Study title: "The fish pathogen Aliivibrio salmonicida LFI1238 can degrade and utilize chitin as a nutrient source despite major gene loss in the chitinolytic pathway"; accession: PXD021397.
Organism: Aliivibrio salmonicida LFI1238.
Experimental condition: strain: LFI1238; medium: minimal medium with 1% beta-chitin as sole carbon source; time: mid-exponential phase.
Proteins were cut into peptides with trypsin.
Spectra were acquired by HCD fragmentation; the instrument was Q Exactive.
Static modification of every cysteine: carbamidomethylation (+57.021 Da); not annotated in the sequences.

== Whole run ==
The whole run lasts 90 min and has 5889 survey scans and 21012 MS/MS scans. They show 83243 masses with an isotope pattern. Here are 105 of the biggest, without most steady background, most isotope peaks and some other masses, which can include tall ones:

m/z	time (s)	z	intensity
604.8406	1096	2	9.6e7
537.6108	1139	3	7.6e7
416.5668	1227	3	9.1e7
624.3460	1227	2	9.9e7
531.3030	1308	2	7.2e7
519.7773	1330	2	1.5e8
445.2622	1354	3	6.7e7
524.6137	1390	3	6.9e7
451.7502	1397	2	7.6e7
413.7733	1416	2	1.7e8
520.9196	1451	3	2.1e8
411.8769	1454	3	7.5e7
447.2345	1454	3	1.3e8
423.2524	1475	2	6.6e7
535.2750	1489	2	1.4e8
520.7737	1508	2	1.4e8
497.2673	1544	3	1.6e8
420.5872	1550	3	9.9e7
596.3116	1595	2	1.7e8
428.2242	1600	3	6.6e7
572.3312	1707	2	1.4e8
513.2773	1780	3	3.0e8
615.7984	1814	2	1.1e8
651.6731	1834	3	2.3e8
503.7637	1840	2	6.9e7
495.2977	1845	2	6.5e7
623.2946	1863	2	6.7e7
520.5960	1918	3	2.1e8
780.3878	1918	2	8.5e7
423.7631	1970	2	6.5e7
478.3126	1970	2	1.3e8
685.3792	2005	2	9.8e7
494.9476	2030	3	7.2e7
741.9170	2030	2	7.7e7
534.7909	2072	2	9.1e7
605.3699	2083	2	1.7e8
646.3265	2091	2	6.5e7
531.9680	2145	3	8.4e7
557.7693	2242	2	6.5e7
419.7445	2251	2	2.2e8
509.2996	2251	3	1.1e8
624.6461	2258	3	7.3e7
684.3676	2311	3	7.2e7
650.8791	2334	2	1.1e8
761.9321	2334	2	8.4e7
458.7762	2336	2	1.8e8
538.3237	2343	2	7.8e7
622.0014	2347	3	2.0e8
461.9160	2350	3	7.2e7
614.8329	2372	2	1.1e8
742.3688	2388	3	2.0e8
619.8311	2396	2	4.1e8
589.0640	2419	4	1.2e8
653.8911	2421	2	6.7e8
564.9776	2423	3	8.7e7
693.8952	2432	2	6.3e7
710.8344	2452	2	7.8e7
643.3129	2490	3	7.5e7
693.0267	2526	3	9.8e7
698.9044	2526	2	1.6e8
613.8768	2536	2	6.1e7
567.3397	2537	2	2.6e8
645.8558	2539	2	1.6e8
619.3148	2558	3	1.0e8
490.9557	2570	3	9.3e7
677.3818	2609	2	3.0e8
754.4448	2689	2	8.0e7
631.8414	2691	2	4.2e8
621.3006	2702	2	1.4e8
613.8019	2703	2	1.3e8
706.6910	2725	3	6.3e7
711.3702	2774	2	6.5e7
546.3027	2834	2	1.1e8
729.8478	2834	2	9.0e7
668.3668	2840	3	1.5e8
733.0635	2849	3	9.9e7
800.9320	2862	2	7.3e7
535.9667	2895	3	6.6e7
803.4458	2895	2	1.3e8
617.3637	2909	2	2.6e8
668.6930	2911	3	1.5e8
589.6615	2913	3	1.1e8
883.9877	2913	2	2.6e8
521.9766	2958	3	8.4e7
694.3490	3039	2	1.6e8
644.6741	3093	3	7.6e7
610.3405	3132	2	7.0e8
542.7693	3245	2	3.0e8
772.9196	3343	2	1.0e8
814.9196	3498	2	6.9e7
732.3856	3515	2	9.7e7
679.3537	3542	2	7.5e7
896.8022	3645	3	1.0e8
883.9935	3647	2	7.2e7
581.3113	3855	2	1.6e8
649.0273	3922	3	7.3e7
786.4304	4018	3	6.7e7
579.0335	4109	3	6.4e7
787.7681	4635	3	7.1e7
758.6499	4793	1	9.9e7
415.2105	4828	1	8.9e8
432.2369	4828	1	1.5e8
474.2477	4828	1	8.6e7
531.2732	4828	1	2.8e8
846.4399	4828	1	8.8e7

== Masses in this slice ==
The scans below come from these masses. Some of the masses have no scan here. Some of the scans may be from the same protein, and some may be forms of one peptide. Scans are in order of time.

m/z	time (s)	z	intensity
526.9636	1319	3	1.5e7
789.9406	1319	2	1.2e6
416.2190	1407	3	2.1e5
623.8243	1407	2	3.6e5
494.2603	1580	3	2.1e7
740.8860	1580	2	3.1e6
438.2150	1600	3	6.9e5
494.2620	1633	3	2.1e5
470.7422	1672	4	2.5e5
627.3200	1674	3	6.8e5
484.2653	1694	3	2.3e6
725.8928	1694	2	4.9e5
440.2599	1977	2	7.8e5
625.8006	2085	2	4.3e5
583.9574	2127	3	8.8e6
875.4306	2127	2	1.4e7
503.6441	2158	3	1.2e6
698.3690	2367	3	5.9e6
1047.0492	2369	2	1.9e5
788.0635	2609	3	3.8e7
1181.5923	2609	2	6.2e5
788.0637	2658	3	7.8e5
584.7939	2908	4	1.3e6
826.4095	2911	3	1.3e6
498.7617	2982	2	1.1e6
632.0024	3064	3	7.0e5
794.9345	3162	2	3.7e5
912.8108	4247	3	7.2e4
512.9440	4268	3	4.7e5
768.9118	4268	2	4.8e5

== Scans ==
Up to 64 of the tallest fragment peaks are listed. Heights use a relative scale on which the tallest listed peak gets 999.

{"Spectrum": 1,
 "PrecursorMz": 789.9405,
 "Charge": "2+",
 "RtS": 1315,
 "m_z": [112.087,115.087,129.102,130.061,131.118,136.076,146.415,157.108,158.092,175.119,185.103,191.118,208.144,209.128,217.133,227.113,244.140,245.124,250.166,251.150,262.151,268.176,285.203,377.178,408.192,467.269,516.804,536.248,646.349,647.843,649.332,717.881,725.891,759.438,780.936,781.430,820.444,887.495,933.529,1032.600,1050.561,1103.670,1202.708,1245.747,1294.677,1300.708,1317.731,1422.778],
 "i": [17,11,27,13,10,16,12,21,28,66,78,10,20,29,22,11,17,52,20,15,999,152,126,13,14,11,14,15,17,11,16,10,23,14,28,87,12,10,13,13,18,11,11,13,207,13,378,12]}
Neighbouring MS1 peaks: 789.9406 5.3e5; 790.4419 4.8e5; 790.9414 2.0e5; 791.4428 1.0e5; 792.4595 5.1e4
Top hit: KRPFYQIVVADSR
Chance of being right: 0.99
Source protein: Small ribosomal subunit protein bS16 (rpsP, B6EGB9)
Peak assignments: 262.151 -> y2, 1317.731 -> b11, 1294.677 -> y11, 268.176 -> b2-17, 285.203 -> b2, 781.430 -> p-17^2, 175.119 -> y1, 245.124 -> y2-17, 158.092 -> y1-17, 780.936 -> p-18^2, 725.891 -> y12^2, 157.108 -> y1-18, 1050.561 -> y9, 646.349 -> y6, 244.140 -> y2-18, 112.087 -> immonium R-17, 649.332 -> int. PFYQI, 136.076 -> immonium Y, 536.248 -> int. PFYQ, 759.438 -> y7, 516.804 -> b8^2, 408.192 -> int. PFY, 1300.708 -> b11-17, 1032.600 -> b8, 377.178 -> y3, 933.529 -> b7, 820.444 -> b6, 467.269 -> b7^2, 1202.708 -> b10, 647.843 -> y11^2, 887.495 -> y8

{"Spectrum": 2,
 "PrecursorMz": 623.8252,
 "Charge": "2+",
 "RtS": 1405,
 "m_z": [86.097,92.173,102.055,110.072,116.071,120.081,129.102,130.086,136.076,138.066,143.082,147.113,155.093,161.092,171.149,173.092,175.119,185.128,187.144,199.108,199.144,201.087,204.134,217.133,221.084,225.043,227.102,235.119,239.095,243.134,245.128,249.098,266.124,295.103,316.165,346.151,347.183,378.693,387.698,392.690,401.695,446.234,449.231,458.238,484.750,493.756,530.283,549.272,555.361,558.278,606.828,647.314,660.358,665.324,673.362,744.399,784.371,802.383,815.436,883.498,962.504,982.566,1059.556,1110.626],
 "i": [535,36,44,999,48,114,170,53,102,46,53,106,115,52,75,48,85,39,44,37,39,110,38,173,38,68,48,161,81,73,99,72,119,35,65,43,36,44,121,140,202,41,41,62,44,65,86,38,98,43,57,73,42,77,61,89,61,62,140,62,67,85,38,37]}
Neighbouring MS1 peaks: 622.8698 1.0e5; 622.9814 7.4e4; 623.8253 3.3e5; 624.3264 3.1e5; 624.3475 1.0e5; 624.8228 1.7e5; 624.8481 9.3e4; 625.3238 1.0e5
Top hit: HPETLSHIAEL
Chance of being right: 0.99
Source protein: DNA-binding protein, putative phage protein (VSAL_I1645, B6EME6)
Peak assignments: 110.072 -> immonium H, 86.097 -> immonium L/I, 401.695 -> b7^2, 235.119 -> b2, 392.690 -> b7-18^2, 201.087 -> int. AE, 665.324 -> b6, 647.314 -> b6-18, 243.134 -> y2-18, 493.756 -> b9^2, 458.238 -> b8^2, 802.383 -> b7, 784.371 -> b7-18, 173.092 -> int. AE-28, 227.102 -> int. PE, 102.055 -> immonium E, 484.750 -> b9-18^2, 346.151 -> b3-18, 558.278 -> b10^2, 449.231 -> b8-18^2, 185.128 -> int. IA, 549.272 -> b10-18^2, 199.108 -> int. PE-28
Probable co-eluting peptide: STPFAAQVAAER [z=2] - 175.119 -> y1, 446.234 -> y4, 673.362 -> y6, 744.399 -> y7, 815.436 -> y8, 962.504 -> y9, 1059.556 -> y10

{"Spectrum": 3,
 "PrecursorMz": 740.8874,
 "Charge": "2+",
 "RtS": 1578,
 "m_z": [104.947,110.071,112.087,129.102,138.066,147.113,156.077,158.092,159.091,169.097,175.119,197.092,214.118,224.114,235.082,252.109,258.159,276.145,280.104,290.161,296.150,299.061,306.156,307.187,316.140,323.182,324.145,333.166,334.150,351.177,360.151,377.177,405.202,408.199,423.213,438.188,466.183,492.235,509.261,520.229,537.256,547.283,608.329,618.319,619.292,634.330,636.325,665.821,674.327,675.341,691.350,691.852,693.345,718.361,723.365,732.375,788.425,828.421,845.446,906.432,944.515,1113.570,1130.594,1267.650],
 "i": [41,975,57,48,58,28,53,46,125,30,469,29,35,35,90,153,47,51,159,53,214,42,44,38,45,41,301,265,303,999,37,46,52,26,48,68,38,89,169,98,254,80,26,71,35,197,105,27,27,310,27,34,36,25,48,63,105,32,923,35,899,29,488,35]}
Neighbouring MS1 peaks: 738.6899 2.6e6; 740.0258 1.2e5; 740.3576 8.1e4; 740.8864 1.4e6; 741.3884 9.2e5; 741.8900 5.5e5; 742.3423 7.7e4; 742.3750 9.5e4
Top hit: VNHWVGLGAGLSDR
Chance of being right: 0.99
Source protein: Small ribosomal subunit protein bS16 (rpsP, B6EGB9)
Peak assignments: 351.177 -> b3, 110.071 -> immonium H, 845.446 -> y9, 944.515 -> y10, 1130.594 -> y11, 175.119 -> y1, 675.341 -> y7, 334.150 -> b3-17, 324.145 -> int. HW, 333.166 -> b3-18, 537.256 -> b4, 296.150 -> int. HW-28, 634.330 -> y12^2, 509.261 -> a4, 252.109 -> int. NH, 159.091 -> immonium W, 788.425 -> y8, 636.325 -> b5, 520.229 -> b4-17, 547.283 -> y5, 618.319 -> y6, 438.188 -> int. NHW, 732.375 -> p-17^2, 112.087 -> immonium R-17, 423.213 -> int. HWV, 377.177 -> y3, 158.092 -> y1-17, 323.182 -> a3, 360.151 -> y3-17, 693.345 -> b6, 1267.650 -> y12, 619.292 -> b5-17, 214.118 -> b2, 224.114 -> int. NH-28, 691.852 -> y13^2 isotope, 828.421 -> y9-17, 197.092 -> b2-17, 1113.570 -> y11-17, 691.350 -> y13^2, 608.329 -> a5

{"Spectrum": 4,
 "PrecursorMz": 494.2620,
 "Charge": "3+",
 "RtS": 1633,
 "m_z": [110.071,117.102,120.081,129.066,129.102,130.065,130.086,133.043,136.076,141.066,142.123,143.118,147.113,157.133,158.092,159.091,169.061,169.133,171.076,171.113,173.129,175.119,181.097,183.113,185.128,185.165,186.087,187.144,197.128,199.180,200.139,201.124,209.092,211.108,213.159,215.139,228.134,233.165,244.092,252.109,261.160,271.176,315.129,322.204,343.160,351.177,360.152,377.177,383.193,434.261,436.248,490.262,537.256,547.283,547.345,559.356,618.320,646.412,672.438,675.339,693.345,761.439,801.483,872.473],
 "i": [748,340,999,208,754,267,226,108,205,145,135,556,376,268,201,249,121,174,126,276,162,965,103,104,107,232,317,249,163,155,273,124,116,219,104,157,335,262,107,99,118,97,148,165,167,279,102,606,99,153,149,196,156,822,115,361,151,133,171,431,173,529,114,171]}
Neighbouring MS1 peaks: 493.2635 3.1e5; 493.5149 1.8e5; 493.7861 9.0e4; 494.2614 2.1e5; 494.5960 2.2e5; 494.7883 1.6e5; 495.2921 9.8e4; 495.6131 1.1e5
Same neutral mass as scan 3, in a different charge state. The peaks in common include scan 3's b3, b4, b6, y1, y3, y5, y6 and y7.
Top hit: VNHWVGLGAGLSDR
Chance of being right: 0.99
Source protein: Small ribosomal subunit protein bS16 (rpsP, B6EGB9)
Peak assignments: 175.119 -> y1, 547.283 -> y5, 110.071 -> immonium H, 377.177 -> y3, 675.339 -> y7, 186.087 -> int. GAG, 351.177 -> b3, 159.091 -> immonium W, 158.092 -> y1-17, 490.262 -> y4, 693.345 -> b6, 537.256 -> b4, 618.320 -> y6, 360.152 -> y3-17
Probable co-eluting peptide: VQDVLSSLK [z=2] - 147.113 -> y1, 228.134 -> b2, 343.160 -> b3, 434.261 -> y4, 547.345 -> y5, 646.412 -> y6, 761.439 -> y7

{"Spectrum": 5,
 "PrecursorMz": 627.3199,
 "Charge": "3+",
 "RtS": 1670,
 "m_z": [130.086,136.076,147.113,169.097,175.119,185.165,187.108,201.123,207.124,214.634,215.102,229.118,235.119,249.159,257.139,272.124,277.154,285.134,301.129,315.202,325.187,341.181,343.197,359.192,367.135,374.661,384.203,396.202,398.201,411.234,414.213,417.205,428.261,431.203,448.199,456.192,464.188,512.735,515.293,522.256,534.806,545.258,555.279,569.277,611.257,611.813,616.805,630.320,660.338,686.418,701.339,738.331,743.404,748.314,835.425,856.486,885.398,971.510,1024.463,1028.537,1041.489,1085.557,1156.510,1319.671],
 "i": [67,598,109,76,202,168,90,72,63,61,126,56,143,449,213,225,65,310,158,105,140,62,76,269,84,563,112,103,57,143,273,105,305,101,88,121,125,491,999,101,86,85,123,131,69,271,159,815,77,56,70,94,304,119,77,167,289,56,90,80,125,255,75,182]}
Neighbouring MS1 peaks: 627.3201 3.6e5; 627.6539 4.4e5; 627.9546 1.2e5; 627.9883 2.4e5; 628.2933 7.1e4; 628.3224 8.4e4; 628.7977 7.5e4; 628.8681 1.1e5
Top hit: LYHFPHGGDLIDSPGVR
Chance of being right: 0.99
Source protein: Small ribosomal subunit biogenesis GTPase RsgA (rsgA, B6EMR4)
Peak assignments: 515.293 -> y5, 630.320 -> y6, 136.076 -> immonium Y, 512.735 -> b9^2, 249.159 -> a2, 285.134 -> int. HF, 428.261 -> y4, 743.404 -> y7, 414.213 -> b3, 611.813 -> y12^2, 1085.557 -> y11, 257.139 -> int. HF-28, 175.119 -> y1, 1319.671 -> y13, 856.486 -> y8, 301.129 -> int. YH, 411.234 -> y4-17, 235.119 -> int. PH, 569.277 -> b10^2, 464.188 -> int. PHGGD, 396.202 -> b3-18, 1024.463 -> b9, 448.199 -> int. YHF, 367.135 -> int. HGGD, 1028.537 -> y10, 660.338 -> y13^2, 201.123 -> int. DL-28, 277.154 -> b2, 207.124 -> int. PH-28, 341.181 -> int. SPGV, 214.634 -> y4^2, 398.201 -> b6^2, 971.510 -> y9, 229.118 -> int. DL
Probable co-eluting peptide: VDGVFTDYPDK [z=2] - 147.113 -> y1, 215.102 -> b2, 272.124 -> b3, 359.192 -> y3, 522.256 -> y4, 738.331 -> y6, 885.398 -> y7, 1041.489 -> y9, 1156.510 -> y10

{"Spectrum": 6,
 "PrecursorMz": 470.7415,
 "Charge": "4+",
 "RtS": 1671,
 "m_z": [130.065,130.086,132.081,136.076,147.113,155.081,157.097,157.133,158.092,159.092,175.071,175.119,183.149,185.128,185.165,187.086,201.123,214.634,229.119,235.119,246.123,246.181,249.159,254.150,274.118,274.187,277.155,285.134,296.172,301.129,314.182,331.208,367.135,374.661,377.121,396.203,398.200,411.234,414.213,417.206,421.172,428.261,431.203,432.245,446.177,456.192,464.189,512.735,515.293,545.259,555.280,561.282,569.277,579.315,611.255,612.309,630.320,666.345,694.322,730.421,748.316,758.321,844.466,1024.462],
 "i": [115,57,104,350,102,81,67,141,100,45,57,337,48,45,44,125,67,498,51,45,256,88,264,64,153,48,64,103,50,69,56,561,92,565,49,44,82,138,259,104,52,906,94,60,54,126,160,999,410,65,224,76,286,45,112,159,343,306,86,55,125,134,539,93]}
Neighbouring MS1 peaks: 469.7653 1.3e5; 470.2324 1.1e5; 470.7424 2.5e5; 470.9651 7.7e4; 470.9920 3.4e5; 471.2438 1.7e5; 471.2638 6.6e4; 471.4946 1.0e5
The same neutral mass as scan 5, at another charge and at about the same time. The peaks in common include that scan's b9, b9^2, b10^2, y1, y4, y4^2, y5 and y6.
Top hit: LYHFPHGGDLIDSPGVR
Chance of being right: 0.99
Source protein: Small ribosomal subunit biogenesis GTPase RsgA (rsgA, B6EMR4)
Peak assignments: 512.735 -> b9^2, 428.261 -> y4, 331.208 -> y3, 214.634 -> y4^2, 515.293 -> y5, 136.076 -> immonium Y, 630.320 -> y6, 175.119 -> y1, 569.277 -> b10^2, 249.159 -> a2, 414.213 -> b3, 464.189 -> int. PHGGD, 612.309 -> y6-18, 411.234 -> y4-17, 285.134 -> int. HF, 158.092 -> y1-17, 1024.462 -> b9, 367.135 -> int. HGGD, 398.200 -> b6^2, 155.081 -> int. PG, 561.282 -> b4, 301.129 -> int. YH, 201.123 -> int. DL-28, 157.097 -> int. GV, 277.155 -> b2, 254.150 -> int. PGV, 314.182 -> y3-17, 229.119 -> int. DL, 274.187 -> y2, 235.119 -> int. PH, 396.203 -> b3-18

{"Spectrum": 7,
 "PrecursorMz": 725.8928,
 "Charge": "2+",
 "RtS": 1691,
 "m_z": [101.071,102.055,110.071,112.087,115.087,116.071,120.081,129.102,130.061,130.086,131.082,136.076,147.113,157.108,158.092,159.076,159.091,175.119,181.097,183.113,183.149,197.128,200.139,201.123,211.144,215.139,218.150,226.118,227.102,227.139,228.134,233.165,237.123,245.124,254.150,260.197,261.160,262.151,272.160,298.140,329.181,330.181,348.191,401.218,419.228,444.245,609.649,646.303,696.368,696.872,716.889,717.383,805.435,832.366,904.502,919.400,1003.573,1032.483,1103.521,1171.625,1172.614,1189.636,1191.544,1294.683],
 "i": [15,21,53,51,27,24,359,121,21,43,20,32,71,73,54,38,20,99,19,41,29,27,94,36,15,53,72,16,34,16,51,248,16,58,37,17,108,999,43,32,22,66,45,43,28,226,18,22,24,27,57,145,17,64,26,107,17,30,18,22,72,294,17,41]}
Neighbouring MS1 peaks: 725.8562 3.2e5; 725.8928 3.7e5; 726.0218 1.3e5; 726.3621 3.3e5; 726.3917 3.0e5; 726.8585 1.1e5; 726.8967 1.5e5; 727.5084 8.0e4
Relative to scan 1, the neutral mass is about 128.10 Da lighter. The peaks in common include scan 1's y1, y2 and y11. Moved by the same mass: scan 1's b7 to 805.435 (b6 here), b8 to 904.502 (b7 here), b11 to 1189.636 (b10 here).
Top hit: RPFYQIVVADSR
Chance of being right: 0.99
Source protein: Small ribosomal subunit protein bS16 (rpsP, B6EGB9)
Peak assignments: 262.151 -> y2, 120.081 -> immonium F, 1189.636 -> b10, 717.383 -> p-17^2, 175.119 -> y1, 157.108 -> y1-18, 1172.614 -> b10-17, 245.124 -> y2-17, 716.889 -> p-18^2, 158.092 -> y1-17, 112.087 -> immonium R-17, 1294.683 -> y11, 136.076 -> immonium Y, 904.502 -> b7, 1171.625 -> b10-18, 1003.573 -> b8, 805.435 -> b6, 101.071 -> immonium Q
Probable co-eluting peptide: FLSALSGESDPEAK [z=2] - 147.113 -> y1, 218.150 -> y2, 261.160 -> b2, 348.191 -> b3, 419.228 -> b4, 444.245 -> y4, 646.303 -> y6, 832.366 -> y8, 919.400 -> y9, 1032.483 -> y10, 1103.521 -> y11

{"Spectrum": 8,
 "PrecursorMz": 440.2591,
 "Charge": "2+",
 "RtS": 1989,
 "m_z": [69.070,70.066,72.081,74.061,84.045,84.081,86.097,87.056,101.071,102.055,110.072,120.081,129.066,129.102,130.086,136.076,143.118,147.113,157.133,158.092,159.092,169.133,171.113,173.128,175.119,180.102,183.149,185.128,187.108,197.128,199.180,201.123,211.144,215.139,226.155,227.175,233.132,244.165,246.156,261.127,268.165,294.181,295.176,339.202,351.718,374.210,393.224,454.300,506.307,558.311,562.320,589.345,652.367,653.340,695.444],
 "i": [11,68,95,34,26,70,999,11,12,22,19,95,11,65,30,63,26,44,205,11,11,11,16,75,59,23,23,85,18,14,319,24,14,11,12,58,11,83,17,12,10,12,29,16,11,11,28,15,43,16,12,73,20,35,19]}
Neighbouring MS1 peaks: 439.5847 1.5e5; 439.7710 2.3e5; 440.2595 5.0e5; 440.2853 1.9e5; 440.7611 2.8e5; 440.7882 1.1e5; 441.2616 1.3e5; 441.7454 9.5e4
Top hit: LIM[+15.9949]IFAR
Chance of being right: 0.99
Source protein: Uncharacterized protein (VSAL_I1432, B6EKU4)
Peak assignments: 86.097 -> immonium L/I, 199.180 -> a2, 120.081 -> immonium F, 589.345 -> y5-64, 175.119 -> y1, 227.175 -> b2, 506.307 -> y4, 653.340 -> y5, 393.224 -> y3, 246.156 -> y2, 261.127 -> int. IM[+15.9949], 374.210 -> b3, 233.132 -> int. IM[+15.9949]-28, 158.092 -> y1-17

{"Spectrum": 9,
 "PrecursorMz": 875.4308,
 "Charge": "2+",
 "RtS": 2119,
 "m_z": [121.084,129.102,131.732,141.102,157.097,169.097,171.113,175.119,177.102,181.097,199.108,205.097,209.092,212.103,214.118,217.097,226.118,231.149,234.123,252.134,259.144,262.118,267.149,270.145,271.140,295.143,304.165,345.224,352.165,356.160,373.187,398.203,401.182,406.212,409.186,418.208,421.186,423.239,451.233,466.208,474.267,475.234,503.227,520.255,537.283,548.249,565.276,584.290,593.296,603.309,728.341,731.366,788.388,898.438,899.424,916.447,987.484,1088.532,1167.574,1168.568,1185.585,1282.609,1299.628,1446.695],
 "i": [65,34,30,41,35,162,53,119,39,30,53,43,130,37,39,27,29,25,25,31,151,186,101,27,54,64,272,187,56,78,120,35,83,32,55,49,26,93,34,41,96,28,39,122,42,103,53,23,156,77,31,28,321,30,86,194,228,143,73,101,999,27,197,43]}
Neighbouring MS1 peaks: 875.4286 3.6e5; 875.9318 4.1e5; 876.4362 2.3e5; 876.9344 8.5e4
Top hit: VGFFNPTAQGQEEGLR
Chance of being right: 0.99
Source protein: Small ribosomal subunit protein bS16 (rpsP, B6EGB9)
Peak assignments: 1185.585 -> y11, 788.388 -> y7, 304.165 -> b3, 987.484 -> y9, 1299.628 -> y12, 916.447 -> y8, 345.224 -> y3, 262.118 -> int. FN, 593.296 -> y11^2, 1088.532 -> y10, 175.119 -> y1, 548.249 -> b5-17, 1168.568 -> y11-17, 267.149 -> int. FF-28, 474.267 -> y4, 423.239 -> a4, 899.424 -> y8-17, 603.309 -> y5, 1167.574 -> y11-18, 295.143 -> int. FF, 352.165 -> int. GFF, 409.186 -> int. FFN, 199.108 -> int. PT, 565.276 -> b5, 171.113 -> int. GL, 205.097 -> int. GF, 1446.695 -> y13, 537.283 -> a5, 466.208 -> int. GFFN, 177.102 -> int. GF-28, 212.103 -> int. NP, 398.203 -> int. PTAQ, 157.097 -> b2, 129.102 -> a2, 451.233 -> b4, 252.134 -> int. PTA-18, 181.097 -> int. PT-18, 898.438 -> y8-18, 731.366 -> y6, 270.145 -> int. PTA, 1282.609 -> y12-17, 234.123 -> int. FN-28, 584.290 -> y11-18^2

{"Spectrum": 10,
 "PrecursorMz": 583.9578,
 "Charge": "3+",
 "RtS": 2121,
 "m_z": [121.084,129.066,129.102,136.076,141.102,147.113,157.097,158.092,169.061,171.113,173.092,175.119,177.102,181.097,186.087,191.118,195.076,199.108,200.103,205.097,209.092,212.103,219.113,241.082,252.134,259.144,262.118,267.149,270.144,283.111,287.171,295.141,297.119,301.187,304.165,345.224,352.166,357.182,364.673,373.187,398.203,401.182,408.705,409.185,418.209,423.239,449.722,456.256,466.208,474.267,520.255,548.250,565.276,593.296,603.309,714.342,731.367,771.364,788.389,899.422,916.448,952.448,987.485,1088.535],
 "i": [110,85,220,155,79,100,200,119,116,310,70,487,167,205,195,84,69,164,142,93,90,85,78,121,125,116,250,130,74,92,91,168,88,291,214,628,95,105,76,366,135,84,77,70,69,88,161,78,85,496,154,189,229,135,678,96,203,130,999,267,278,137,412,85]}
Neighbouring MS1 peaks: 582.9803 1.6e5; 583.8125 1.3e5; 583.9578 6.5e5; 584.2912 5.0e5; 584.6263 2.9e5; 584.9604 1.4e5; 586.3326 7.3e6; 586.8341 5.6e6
Same neutral mass as scan 9, at another charge and at about the same time. Shared peaks include scan 9's y4, y5, y6, y7, y8, y9, y10 and y11^2.
Top hit: VGFFNPTAQGQEEGLR
Chance of being right: 0.98
Source protein: Small ribosomal subunit protein bS16 (rpsP, B6EGB9)
Peak assignments: 788.389 -> y7, 603.309 -> y5, 345.224 -> y3, 474.267 -> y4, 175.119 -> y1, 987.485 -> y9, 171.113 -> int. GL, 916.448 -> y8, 899.422 -> y8-17, 262.118 -> int. FN, 565.276 -> b5, 129.102 -> a2, 304.165 -> b3, 181.097 -> int. PT-18, 731.367 -> y6, 157.097 -> b2, 186.087 -> int. QG, 548.250 -> b5-17, 295.141 -> int. FF, 177.102 -> int. GF-28, 199.108 -> int. PT, 449.722 -> y8-18^2, 200.103 -> int. AQ, 593.296 -> y11^2, 398.203 -> int. PTAQ, 771.364 -> y7-17, 267.149 -> int. FF-28, 252.134 -> int. PTA-18, 158.092 -> y1-17, 357.182 -> y6-18^2, 714.342 -> y6-17, 352.166 -> int. GFF, 205.097 -> int. GF, 466.208 -> int. GFFN, 212.103 -> int. NP, 1088.535 -> y10, 456.256 -> y4-18, 270.144 -> int. PTA, 409.185 -> int. FFN, 173.092 -> int. TA

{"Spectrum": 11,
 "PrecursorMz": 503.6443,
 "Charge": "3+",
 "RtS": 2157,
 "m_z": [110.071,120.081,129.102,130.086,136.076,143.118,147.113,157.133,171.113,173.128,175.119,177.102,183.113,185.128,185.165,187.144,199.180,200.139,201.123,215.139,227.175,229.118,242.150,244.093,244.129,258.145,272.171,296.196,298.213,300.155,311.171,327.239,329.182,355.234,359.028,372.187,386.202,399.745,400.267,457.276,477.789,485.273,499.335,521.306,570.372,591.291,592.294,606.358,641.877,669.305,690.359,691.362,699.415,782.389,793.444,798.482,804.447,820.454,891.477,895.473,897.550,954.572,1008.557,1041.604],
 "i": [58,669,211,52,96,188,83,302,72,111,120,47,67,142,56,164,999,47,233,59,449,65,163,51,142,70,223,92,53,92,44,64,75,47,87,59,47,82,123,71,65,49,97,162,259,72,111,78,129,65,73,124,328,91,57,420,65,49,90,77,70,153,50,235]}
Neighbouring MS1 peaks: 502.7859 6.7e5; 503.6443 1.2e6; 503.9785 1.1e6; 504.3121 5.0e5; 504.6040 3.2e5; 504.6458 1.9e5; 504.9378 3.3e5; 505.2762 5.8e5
Top hit: ILAGISGVVEAVKPR
Chance of being right: 0.99
Source protein: Small ribosomal subunit biogenesis GTPase RsgA (rsgA, B6EMR4)
Peak assignments: 199.180 -> a2, 227.175 -> b2, 798.482 -> y7, 699.415 -> y6, 157.133 -> int. LA-28, 570.372 -> y5, 1041.604 -> y10, 201.123 -> int. IS, 272.171 -> y2, 143.118 -> int. GI-28, 242.150 -> int. LAG, 521.306 -> y10^2, 954.572 -> y9, 244.129 -> int. SGV, 185.128 -> int. LA, 641.877 -> y13^2, 400.267 -> y3, 175.119 -> y1, 173.128 -> int. IS-28, 499.335 -> y4, 300.155 -> int. VEA, 399.745 -> y7^2, 606.358 -> y12^2, 329.182 -> int. AGIS, 171.113 -> int. GI, 897.550 -> y8, 258.145 -> int. GIS, 183.113 -> int. IS-18, 477.789 -> y9^2, 229.118 -> int. VE, 327.239 -> a4, 298.213 -> b3, 355.234 -> b4
Probable co-eluting peptide: FGDAILLLENHNR [z=3] - 669.305 -> y5, 782.389 -> y6, 895.473 -> y7, 1008.557 -> y8

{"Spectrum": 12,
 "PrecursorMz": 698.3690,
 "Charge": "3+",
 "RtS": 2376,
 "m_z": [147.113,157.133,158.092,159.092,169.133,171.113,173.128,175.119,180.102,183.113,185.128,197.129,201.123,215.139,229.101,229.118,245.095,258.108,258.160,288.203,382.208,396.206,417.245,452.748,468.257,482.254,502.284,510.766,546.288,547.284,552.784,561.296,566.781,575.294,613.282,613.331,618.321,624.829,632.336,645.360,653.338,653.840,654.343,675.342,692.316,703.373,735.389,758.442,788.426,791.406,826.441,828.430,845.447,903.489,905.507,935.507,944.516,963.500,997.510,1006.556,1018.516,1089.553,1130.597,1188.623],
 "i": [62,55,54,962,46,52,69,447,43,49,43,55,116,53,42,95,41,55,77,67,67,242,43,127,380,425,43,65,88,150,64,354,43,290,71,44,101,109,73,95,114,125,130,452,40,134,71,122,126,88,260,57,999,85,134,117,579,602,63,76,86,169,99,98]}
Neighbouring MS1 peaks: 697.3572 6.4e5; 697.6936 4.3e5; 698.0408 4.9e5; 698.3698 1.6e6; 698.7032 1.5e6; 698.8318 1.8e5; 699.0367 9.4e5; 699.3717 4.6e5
Against scan 4, the neutral mass is about 612.32 Da heavier. Shared peaks include scan 4's y1, y5, y6 and y7. Moved by the same mass: that scan's b3 to 963.500 (b8 here).
Top hit: LDLDRVNHWVGLGAGLSDR
Chance of being right: 0.99
Source protein: Small ribosomal subunit protein bS16 (rpsP, B6EGB9)
Peak assignments: 845.447 -> y9, 159.092 -> immonium W, 963.500 -> b8, 944.516 -> y10, 675.342 -> y7, 175.119 -> y1, 482.254 -> b8^2, 575.294 -> b9^2, 826.441 -> b7, 547.284 -> y5, 788.426 -> y8, 653.840 -> b11^2 isotope, 935.507 -> a8, 201.123 -> a2, 653.338 -> b11^2, 624.829 -> b10^2, 618.321 -> y6, 1130.597 -> y11, 229.118 -> b2, 158.092 -> y1-17, 171.113 -> int. GL, 613.331 -> b5, 566.781 -> b9-17^2
Probable co-eluting peptide: KPELDAHLVADSIASQLER [z=3] - 417.245 -> y3, 632.336 -> y5, 654.343 -> b6, 703.373 -> y6, 791.406 -> b7, 903.489 -> y8, 1018.516 -> y9, 1089.553 -> y10, 1188.623 -> y11

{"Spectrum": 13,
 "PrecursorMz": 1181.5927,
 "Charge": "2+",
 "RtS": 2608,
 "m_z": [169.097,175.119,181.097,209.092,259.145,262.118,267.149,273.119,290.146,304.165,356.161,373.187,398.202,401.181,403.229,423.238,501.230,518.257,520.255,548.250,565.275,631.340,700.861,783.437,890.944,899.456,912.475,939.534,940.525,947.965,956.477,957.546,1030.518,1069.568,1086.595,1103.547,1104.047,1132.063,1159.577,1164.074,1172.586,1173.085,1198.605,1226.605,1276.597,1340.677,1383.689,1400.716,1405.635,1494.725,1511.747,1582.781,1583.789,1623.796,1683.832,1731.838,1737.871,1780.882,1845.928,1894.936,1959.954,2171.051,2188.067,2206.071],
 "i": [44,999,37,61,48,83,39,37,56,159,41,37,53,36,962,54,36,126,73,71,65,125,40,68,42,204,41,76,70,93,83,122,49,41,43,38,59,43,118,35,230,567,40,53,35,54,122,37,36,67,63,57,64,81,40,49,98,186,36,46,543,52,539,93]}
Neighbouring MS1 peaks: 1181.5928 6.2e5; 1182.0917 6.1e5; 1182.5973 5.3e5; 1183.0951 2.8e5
Relative to scan 10, this peptide measures about 612.32 Da heavier. The peaks in common include scan 10's b3, b5 and y1. Shifted by that mass, divided by the ion's charge: scan 10's y3 to 957.546 (y8 here), y4 to 1086.595 (y9 here), y7 to 1400.716 (y12 here), y11^2 to 899.456 (y16^2 here).
Top hit: VGFFNPTAQGQEEGLRLDLDR
Chance of being right: 0.99
Source protein: Small ribosomal subunit protein bS16 (rpsP, B6EGB9)
Peak assignments: 175.119 -> y1, 403.229 -> y3, 1173.085 -> p-17^2, 1959.954 -> b18, 2188.067 -> b20, 1172.586 -> p-18^2, 899.456 -> y16^2, 1780.882 -> y16-17, 304.165 -> b3, 518.257 -> y4, 631.340 -> y5, 957.546 -> y8, 1383.689 -> y12-17, 947.965 -> y17-17^2, 2206.071 -> y19, 262.118 -> int. FN, 956.477 -> y17^2, 939.534 -> y8-18, 548.250 -> b5-17, 940.525 -> y8-17, 565.275 -> b5, 1583.789 -> y14-17 isotope, 1511.747 -> y13-17, 1104.047 -> y19^2 isotope, 1582.781 -> y14-17, 290.146 -> y2, 398.202 -> int. PTAQ, 2171.051 -> b20-17, 1731.838 -> b16, 1894.936 -> y17-17, 1132.063 -> y20^2, 1086.595 -> y9, 890.944 -> y16-17^2, 1069.568 -> y9-17, 700.861 -> y12^2, 1683.832 -> y15-17, 1198.605 -> y10-17, 1103.547 -> y19^2, 273.119 -> y2-17, 1400.716 -> y12, 501.230 -> y4-17, 1405.635 -> b13, 1276.597 -> b12

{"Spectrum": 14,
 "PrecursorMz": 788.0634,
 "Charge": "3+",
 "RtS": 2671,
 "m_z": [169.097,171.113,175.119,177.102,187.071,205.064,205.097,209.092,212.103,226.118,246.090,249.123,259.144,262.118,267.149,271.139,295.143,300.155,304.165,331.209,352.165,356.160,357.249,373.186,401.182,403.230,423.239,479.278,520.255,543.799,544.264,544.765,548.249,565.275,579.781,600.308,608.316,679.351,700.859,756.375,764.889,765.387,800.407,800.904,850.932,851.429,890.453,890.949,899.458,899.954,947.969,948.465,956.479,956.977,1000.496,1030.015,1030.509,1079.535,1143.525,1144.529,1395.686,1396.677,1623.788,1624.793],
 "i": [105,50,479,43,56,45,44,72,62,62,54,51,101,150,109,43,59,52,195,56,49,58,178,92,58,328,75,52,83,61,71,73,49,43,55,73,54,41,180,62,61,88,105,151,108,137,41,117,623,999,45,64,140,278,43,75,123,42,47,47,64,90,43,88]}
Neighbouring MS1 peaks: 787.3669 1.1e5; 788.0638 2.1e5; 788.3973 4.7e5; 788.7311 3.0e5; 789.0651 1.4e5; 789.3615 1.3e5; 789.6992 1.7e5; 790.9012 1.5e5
The same neutral mass as scan 13, at another charge. Recurring here: scan 13's b3, b5, y1, y3, y12^2, y16^2 and y17^2.
Top hit: VGFFNPTAQGQEEGLRLDLDR
Chance of being right: 0.99
Source protein: Small ribosomal subunit protein bS16 (rpsP, B6EGB9)
Peak assignments: 899.954 -> y16^2 isotope, 899.458 -> y16^2, 175.119 -> y1, 403.230 -> y3, 956.977 -> y17^2 isotope, 304.165 -> b3, 700.859 -> y12^2, 800.904 -> y14^2 isotope, 956.479 -> y17^2, 851.429 -> y15^2 isotope, 1030.509 -> y18^2 isotope, 890.949 -> y16-17^2, 850.932 -> y15^2, 800.407 -> y14^2, 765.387 -> y13^2 isotope, 1030.015 -> y18^2, 948.465 -> y17-17^2 isotope, 756.375 -> y13-17^2, 764.889 -> y13^2, 543.799 -> y9^2, 608.316 -> y10^2, 479.278 -> y8^2, 300.155 -> int. EGL, 548.249 -> b5-17, 352.165 -> int. GFF, 947.969 -> y17-17^2, 565.275 -> b5, 890.453 -> y16-18^2

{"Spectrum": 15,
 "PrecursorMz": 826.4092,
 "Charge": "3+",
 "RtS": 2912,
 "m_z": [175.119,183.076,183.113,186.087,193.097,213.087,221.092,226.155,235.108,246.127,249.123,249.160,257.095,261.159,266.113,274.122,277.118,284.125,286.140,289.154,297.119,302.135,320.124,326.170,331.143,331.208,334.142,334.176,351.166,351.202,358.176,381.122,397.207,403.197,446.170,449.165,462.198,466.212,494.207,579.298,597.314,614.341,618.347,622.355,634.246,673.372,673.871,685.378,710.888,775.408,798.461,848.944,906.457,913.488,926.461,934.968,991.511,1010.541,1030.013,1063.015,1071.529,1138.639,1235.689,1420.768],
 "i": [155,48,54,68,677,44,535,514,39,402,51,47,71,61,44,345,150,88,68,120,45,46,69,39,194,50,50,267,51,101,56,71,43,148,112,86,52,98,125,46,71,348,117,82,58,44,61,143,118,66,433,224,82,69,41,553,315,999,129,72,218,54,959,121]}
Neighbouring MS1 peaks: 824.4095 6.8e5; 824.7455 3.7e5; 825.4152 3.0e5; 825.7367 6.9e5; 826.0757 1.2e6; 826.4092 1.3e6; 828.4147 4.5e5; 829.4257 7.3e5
Top hit: GYICLGDFEGQPKPDLAPWGVR isolated at M+2
Chance of being right: 0.99
Source protein: Uncharacterized protein (VSAL_I1432, B6EKU4)
Peak assignments: 1010.541 -> y9, 1235.689 -> y11, 193.097 -> a2, 934.968 -> y17^2, 221.092 -> b2, 226.155 -> int. PK, 798.461 -> y7, 246.127 -> int. IC-28, 614.341 -> y5, 274.122 -> int. IC, 991.511 -> y18^2, 334.176 -> b3, 848.944 -> y15^2, 1071.529 -> y19^2, 331.143 -> int. CLG, 175.119 -> y1, 277.118 -> int. FE, 685.378 -> y6, 494.207 -> b4, 1420.768 -> y13, 710.888 -> y13^2, 618.347 -> y11^2, 446.170 -> int. CLGD, 466.212 -> a4, 449.165 -> int. GDFE, 622.355 -> int. PKPDLA, 906.457 -> y16^2, 1063.015 -> y19-17^2, 597.314 -> y5-17, 320.124 -> int. GDF, 913.488 -> y8, 286.140 -> int. LGD, 186.087 -> int. GQ, 775.408 -> y14^2, 673.871 -> y12-18^2 isotope, 1138.639 -> y10, 462.198 -> int. FEGQ, 249.123 -> int. FE-28, 334.142 -> int. FEG, 331.208 -> y3, 213.087 -> int. PD, 673.372 -> y12-18^2, 397.207 -> int. PDLA, 926.461 -> y17-17^2, 326.170 -> int. PDL

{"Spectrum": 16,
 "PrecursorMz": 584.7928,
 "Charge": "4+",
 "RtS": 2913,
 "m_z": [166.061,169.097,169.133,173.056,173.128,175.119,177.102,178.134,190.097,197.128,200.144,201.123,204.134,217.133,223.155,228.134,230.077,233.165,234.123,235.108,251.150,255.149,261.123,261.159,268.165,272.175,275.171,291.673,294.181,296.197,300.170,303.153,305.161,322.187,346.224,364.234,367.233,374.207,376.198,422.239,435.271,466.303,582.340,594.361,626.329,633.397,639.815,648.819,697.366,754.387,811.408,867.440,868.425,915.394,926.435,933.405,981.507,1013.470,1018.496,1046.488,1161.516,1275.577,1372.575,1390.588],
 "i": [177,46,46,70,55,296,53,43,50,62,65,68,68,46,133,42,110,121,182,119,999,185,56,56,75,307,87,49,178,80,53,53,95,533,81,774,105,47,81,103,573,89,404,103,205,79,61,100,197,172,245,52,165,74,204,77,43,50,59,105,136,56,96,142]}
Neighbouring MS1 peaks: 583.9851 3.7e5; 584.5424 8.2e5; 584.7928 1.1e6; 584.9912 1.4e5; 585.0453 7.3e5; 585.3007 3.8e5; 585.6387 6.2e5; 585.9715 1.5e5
Top hit: IHLPFGDDRTGSLDGGDFLFR isolated at M+1
Chance of being right: 0.99
Source protein: Uncharacterized protein (VSAL_I1432, B6EKU4)
Peak assignments: 251.150 -> b2, 364.234 -> b3, 435.271 -> y3, 322.187 -> y2, 582.340 -> y4, 175.119 -> y1, 811.408 -> y7, 926.435 -> y8, 697.366 -> y5, 754.387 -> y6, 223.155 -> a2, 233.165 -> int. FL-28, 230.077 -> int. DGG, 648.819 -> b12^2, 305.161 -> y2-17, 346.224 -> b3-18, 173.056 -> int. GD, 201.123 -> int. SL, 639.815 -> b12-18^2, 261.159 -> int. FL, 173.128 -> int. SL-28, 291.673 -> y4^2

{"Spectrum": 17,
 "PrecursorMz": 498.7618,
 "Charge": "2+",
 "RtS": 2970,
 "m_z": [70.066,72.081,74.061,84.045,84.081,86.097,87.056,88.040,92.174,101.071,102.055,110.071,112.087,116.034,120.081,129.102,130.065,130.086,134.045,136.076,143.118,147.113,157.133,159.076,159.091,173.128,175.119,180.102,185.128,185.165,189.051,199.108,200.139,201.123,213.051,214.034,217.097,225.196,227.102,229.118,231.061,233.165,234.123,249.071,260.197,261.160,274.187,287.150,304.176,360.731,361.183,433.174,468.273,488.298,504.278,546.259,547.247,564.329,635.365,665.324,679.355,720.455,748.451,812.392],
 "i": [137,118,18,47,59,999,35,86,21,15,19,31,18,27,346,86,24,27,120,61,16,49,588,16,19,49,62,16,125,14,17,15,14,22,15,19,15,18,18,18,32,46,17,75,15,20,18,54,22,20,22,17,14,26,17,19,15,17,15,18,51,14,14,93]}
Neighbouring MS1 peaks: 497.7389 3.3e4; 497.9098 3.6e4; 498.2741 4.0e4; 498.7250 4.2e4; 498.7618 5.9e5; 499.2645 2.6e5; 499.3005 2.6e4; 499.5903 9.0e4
Top hit: unassigned

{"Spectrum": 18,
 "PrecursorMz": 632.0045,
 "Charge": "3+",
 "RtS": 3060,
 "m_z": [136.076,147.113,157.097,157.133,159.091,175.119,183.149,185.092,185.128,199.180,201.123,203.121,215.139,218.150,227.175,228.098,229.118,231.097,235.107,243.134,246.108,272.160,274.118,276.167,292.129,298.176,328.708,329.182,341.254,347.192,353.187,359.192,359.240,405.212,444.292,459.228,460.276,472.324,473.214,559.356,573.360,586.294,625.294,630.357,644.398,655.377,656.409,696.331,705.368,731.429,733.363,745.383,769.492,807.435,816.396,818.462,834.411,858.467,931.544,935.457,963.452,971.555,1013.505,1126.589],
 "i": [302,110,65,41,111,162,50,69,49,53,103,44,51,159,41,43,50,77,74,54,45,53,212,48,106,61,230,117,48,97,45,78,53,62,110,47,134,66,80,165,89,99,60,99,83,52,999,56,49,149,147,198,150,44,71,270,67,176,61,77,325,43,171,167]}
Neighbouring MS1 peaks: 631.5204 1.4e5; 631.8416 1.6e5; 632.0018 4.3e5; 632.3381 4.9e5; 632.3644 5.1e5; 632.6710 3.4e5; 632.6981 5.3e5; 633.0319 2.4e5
Top hit: SNRDLFTELSSAIIEAK
Chance of being right: 0.99
Source protein: DNA-binding protein, putative phage protein (VSAL_I1645, B6EME6)
Peak assignments: 963.452 -> b8, 818.462 -> y8, 218.150 -> y2, 731.429 -> y7, 733.363 -> b6, 460.276 -> y4, 329.182 -> y3-18, 147.113 -> y1, 201.123 -> y2-17, 586.294 -> b5, 347.192 -> y3, 573.360 -> y5, 644.398 -> y6, 473.214 -> b4, 359.192 -> int. LSSA, 935.457 -> a8, 816.396 -> b7-18, 834.411 -> b7, 931.544 -> y9, 272.160 -> int. SAI, 705.368 -> a6, 246.108 -> int. SSA, 228.098 -> int. SSA-18

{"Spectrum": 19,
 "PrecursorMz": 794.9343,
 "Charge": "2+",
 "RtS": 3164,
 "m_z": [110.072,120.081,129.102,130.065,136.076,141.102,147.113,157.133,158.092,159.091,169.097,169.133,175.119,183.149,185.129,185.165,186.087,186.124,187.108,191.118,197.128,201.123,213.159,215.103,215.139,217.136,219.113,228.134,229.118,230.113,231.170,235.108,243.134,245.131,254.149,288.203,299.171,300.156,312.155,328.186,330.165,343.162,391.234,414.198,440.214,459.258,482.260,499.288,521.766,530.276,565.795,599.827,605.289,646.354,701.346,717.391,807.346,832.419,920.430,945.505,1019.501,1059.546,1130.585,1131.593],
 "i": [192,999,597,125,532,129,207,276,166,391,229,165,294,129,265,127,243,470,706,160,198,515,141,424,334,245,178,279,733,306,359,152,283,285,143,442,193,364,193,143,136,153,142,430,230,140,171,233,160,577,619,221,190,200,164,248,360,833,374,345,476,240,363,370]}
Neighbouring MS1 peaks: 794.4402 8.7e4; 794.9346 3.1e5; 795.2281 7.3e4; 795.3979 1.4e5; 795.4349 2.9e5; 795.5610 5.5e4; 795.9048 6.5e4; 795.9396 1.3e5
Top hit: no peptide assigned
Part of the spectrum fits: DLTQIVLSDSDDLR [z=2] - 175.119 -> y1, 229.118 -> b2, 288.203 -> y2, 330.165 -> b3, 605.289 -> y5, 807.346 -> y7, 920.430 -> y8, 1019.501 -> y9

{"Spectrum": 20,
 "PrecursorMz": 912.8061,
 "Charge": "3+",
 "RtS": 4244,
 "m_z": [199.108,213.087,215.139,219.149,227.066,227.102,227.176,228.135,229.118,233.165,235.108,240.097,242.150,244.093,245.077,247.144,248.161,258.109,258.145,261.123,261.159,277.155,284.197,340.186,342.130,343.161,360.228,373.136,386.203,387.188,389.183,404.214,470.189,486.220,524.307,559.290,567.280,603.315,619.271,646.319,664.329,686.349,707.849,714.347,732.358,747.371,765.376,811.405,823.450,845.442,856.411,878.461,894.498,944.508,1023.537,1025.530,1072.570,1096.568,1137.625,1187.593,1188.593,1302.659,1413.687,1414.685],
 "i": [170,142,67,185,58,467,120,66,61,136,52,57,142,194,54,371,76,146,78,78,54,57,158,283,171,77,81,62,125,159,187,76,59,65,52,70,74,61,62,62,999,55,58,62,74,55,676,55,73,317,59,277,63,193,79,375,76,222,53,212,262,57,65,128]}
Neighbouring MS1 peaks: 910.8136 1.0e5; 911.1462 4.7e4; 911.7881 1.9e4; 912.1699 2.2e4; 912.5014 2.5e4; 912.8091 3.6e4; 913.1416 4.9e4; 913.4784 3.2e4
Top hit: none found

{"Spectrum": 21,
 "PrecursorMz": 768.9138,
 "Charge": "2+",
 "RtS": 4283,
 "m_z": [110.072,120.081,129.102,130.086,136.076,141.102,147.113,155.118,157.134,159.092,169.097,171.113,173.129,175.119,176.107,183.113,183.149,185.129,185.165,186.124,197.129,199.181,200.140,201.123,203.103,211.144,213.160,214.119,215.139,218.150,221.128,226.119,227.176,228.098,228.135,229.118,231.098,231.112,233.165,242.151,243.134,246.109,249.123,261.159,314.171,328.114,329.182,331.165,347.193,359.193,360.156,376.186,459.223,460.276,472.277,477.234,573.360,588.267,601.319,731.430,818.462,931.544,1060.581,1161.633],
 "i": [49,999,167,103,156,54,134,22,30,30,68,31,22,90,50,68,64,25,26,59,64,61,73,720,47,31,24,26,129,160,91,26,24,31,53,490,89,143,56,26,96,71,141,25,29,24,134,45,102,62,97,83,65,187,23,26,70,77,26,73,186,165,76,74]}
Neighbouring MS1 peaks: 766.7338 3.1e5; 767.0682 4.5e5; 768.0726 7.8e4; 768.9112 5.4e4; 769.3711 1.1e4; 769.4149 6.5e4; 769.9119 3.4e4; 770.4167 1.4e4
Against scan 18, this peptide measures about 357.18 Da lighter. The peaks in common include that scan's y1, y2, y3, y4, y5, y7, y8 and y9. Shifted by that mass: scan 18's b5 to 229.118 (b2 here), b6 to 376.186 (b3 here), b7 to 477.234 (b4 here).
Top hit: DLFTELSSAIIEAK
Chance of being right: 0.99
Source protein: DNA-binding protein, putative phage protein (VSAL_I1645, B6EME6)
Peak assignments: 120.081 -> immonium F, 201.123 -> a2, 229.118 -> b2, 460.276 -> y4, 818.462 -> y8, 129.102 -> y1-18, 931.544 -> y9, 218.150 -> y2, 231.112 -> int. FT-18, 249.123 -> int. FT, 147.113 -> y1, 329.182 -> y3-18, 215.139 -> int. EL-28, 130.086 -> y1-17, 347.193 -> y3, 243.134 -> int. EL, 221.128 -> int. FT-28, 231.098 -> int. TE, 376.186 -> b3, 588.267 -> b5-18, 1060.581 -> y10, 1161.633 -> y11, 200.140 -> y2-18, 731.430 -> y7, 246.109 -> int. SSA, 573.360 -> y5, 459.223 -> b4-18, 359.193 -> int. LSSA, 199.181 -> int. II-28, 233.165 -> int. LF-28, 203.103 -> int. TE-28, 228.098 -> int. SSA-18, 157.134 -> int. AI-28, 314.171 -> int. IEA, 477.234 -> b4, 185.129 -> int. AI, 261.159 -> int. LF, 227.176 -> int. II

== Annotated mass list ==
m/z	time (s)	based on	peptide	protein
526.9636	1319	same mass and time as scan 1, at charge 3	KRPFYQIVVADSR	rpsP
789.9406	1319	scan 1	KRPFYQIVVADSR	rpsP
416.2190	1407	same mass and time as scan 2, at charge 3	HPETLSHIAEL	DNA-binding protein, putative phage protein (B6EME6)
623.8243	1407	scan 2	HPETLSHIAEL	DNA-binding protein, putative phage protein (B6EME6)
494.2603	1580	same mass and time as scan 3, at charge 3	VNHWVGLGAGLSDR	rpsP
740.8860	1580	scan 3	VNHWVGLGAGLSDR	rpsP
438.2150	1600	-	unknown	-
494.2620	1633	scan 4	VNHWVGLGAGLSDR	rpsP
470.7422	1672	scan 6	LYHFPHGGDLIDSPGVR	rsgA
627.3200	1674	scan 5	LYHFPHGGDLIDSPGVR	rsgA
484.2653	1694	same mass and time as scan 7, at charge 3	RPFYQIVVADSR	rpsP
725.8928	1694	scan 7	RPFYQIVVADSR	rpsP
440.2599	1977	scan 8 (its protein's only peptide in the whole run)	LIM[+15.9949]IFAR	Uncharacterized protein (B6EKU4) (rests on one peptide)
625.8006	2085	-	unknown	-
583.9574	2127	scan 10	VGFFNPTAQGQEEGLR	rpsP
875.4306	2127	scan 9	VGFFNPTAQGQEEGLR	rpsP
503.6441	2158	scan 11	ILAGISGVVEAVKPR	rsgA
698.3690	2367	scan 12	LDLDRVNHWVGLGAGLSDR	rpsP
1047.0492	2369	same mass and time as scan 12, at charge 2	LDLDRVNHWVGLGAGLSDR	rpsP
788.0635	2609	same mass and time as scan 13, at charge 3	VGFFNPTAQGQEEGLRLDLDR	rpsP
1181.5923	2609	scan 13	VGFFNPTAQGQEEGLRLDLDR	rpsP
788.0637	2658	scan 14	VGFFNPTAQGQEEGLRLDLDR	rpsP
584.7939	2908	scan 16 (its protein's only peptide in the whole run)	IHLPFGDDRTGSLDGGDFLFR isolated at M+1	Uncharacterized protein (B6EKU4) (rests on one peptide)
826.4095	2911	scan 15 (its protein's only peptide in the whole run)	GYICLGDFEGQPKPDLAPWGVR isolated at M+2	Uncharacterized protein (B6EKU4) (rests on one peptide)
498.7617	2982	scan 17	unknown	-
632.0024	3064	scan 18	SNRDLFTELSSAIIEAK	DNA-binding protein, putative phage protein (B6EME6)
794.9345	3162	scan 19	unknown	-
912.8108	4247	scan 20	unknown	-
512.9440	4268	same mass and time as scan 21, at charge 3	DLFTELSSAIIEAK	DNA-binding protein, putative phage protein (B6EME6)
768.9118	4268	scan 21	DLFTELSSAIIEAK	DNA-binding protein, putative phage protein (B6EME6)

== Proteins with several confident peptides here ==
- Scans 1, 3, 4, 7, 9, 10, 12, 13 and 14: 6 peptides of Small ribosomal subunit protein bS16 (rpsP, B6EGB9). These scans cover residues 27-39 and 50-84 of its 96 residues.
- Scans 2, 18 and 21: 3 peptides of DNA-binding protein, putative phage protein (VSAL_I1645, B6EME6). These scans cover residues 2-18 and 94-104 of its 104 residues.
- Scans 5, 6 and 11: 2 peptides of Small ribosomal subunit biogenesis GTPase RsgA (rsgA, B6EMR4). These scans cover residues 89-103 and 254-270 of its 351 residues.
- Scans 8, 15 and 16: 3 peptides of Uncharacterized protein (VSAL_I1432, B6EKU4). These scans cover residues 14-20, 58-78 and 83-104 of its 116 residues.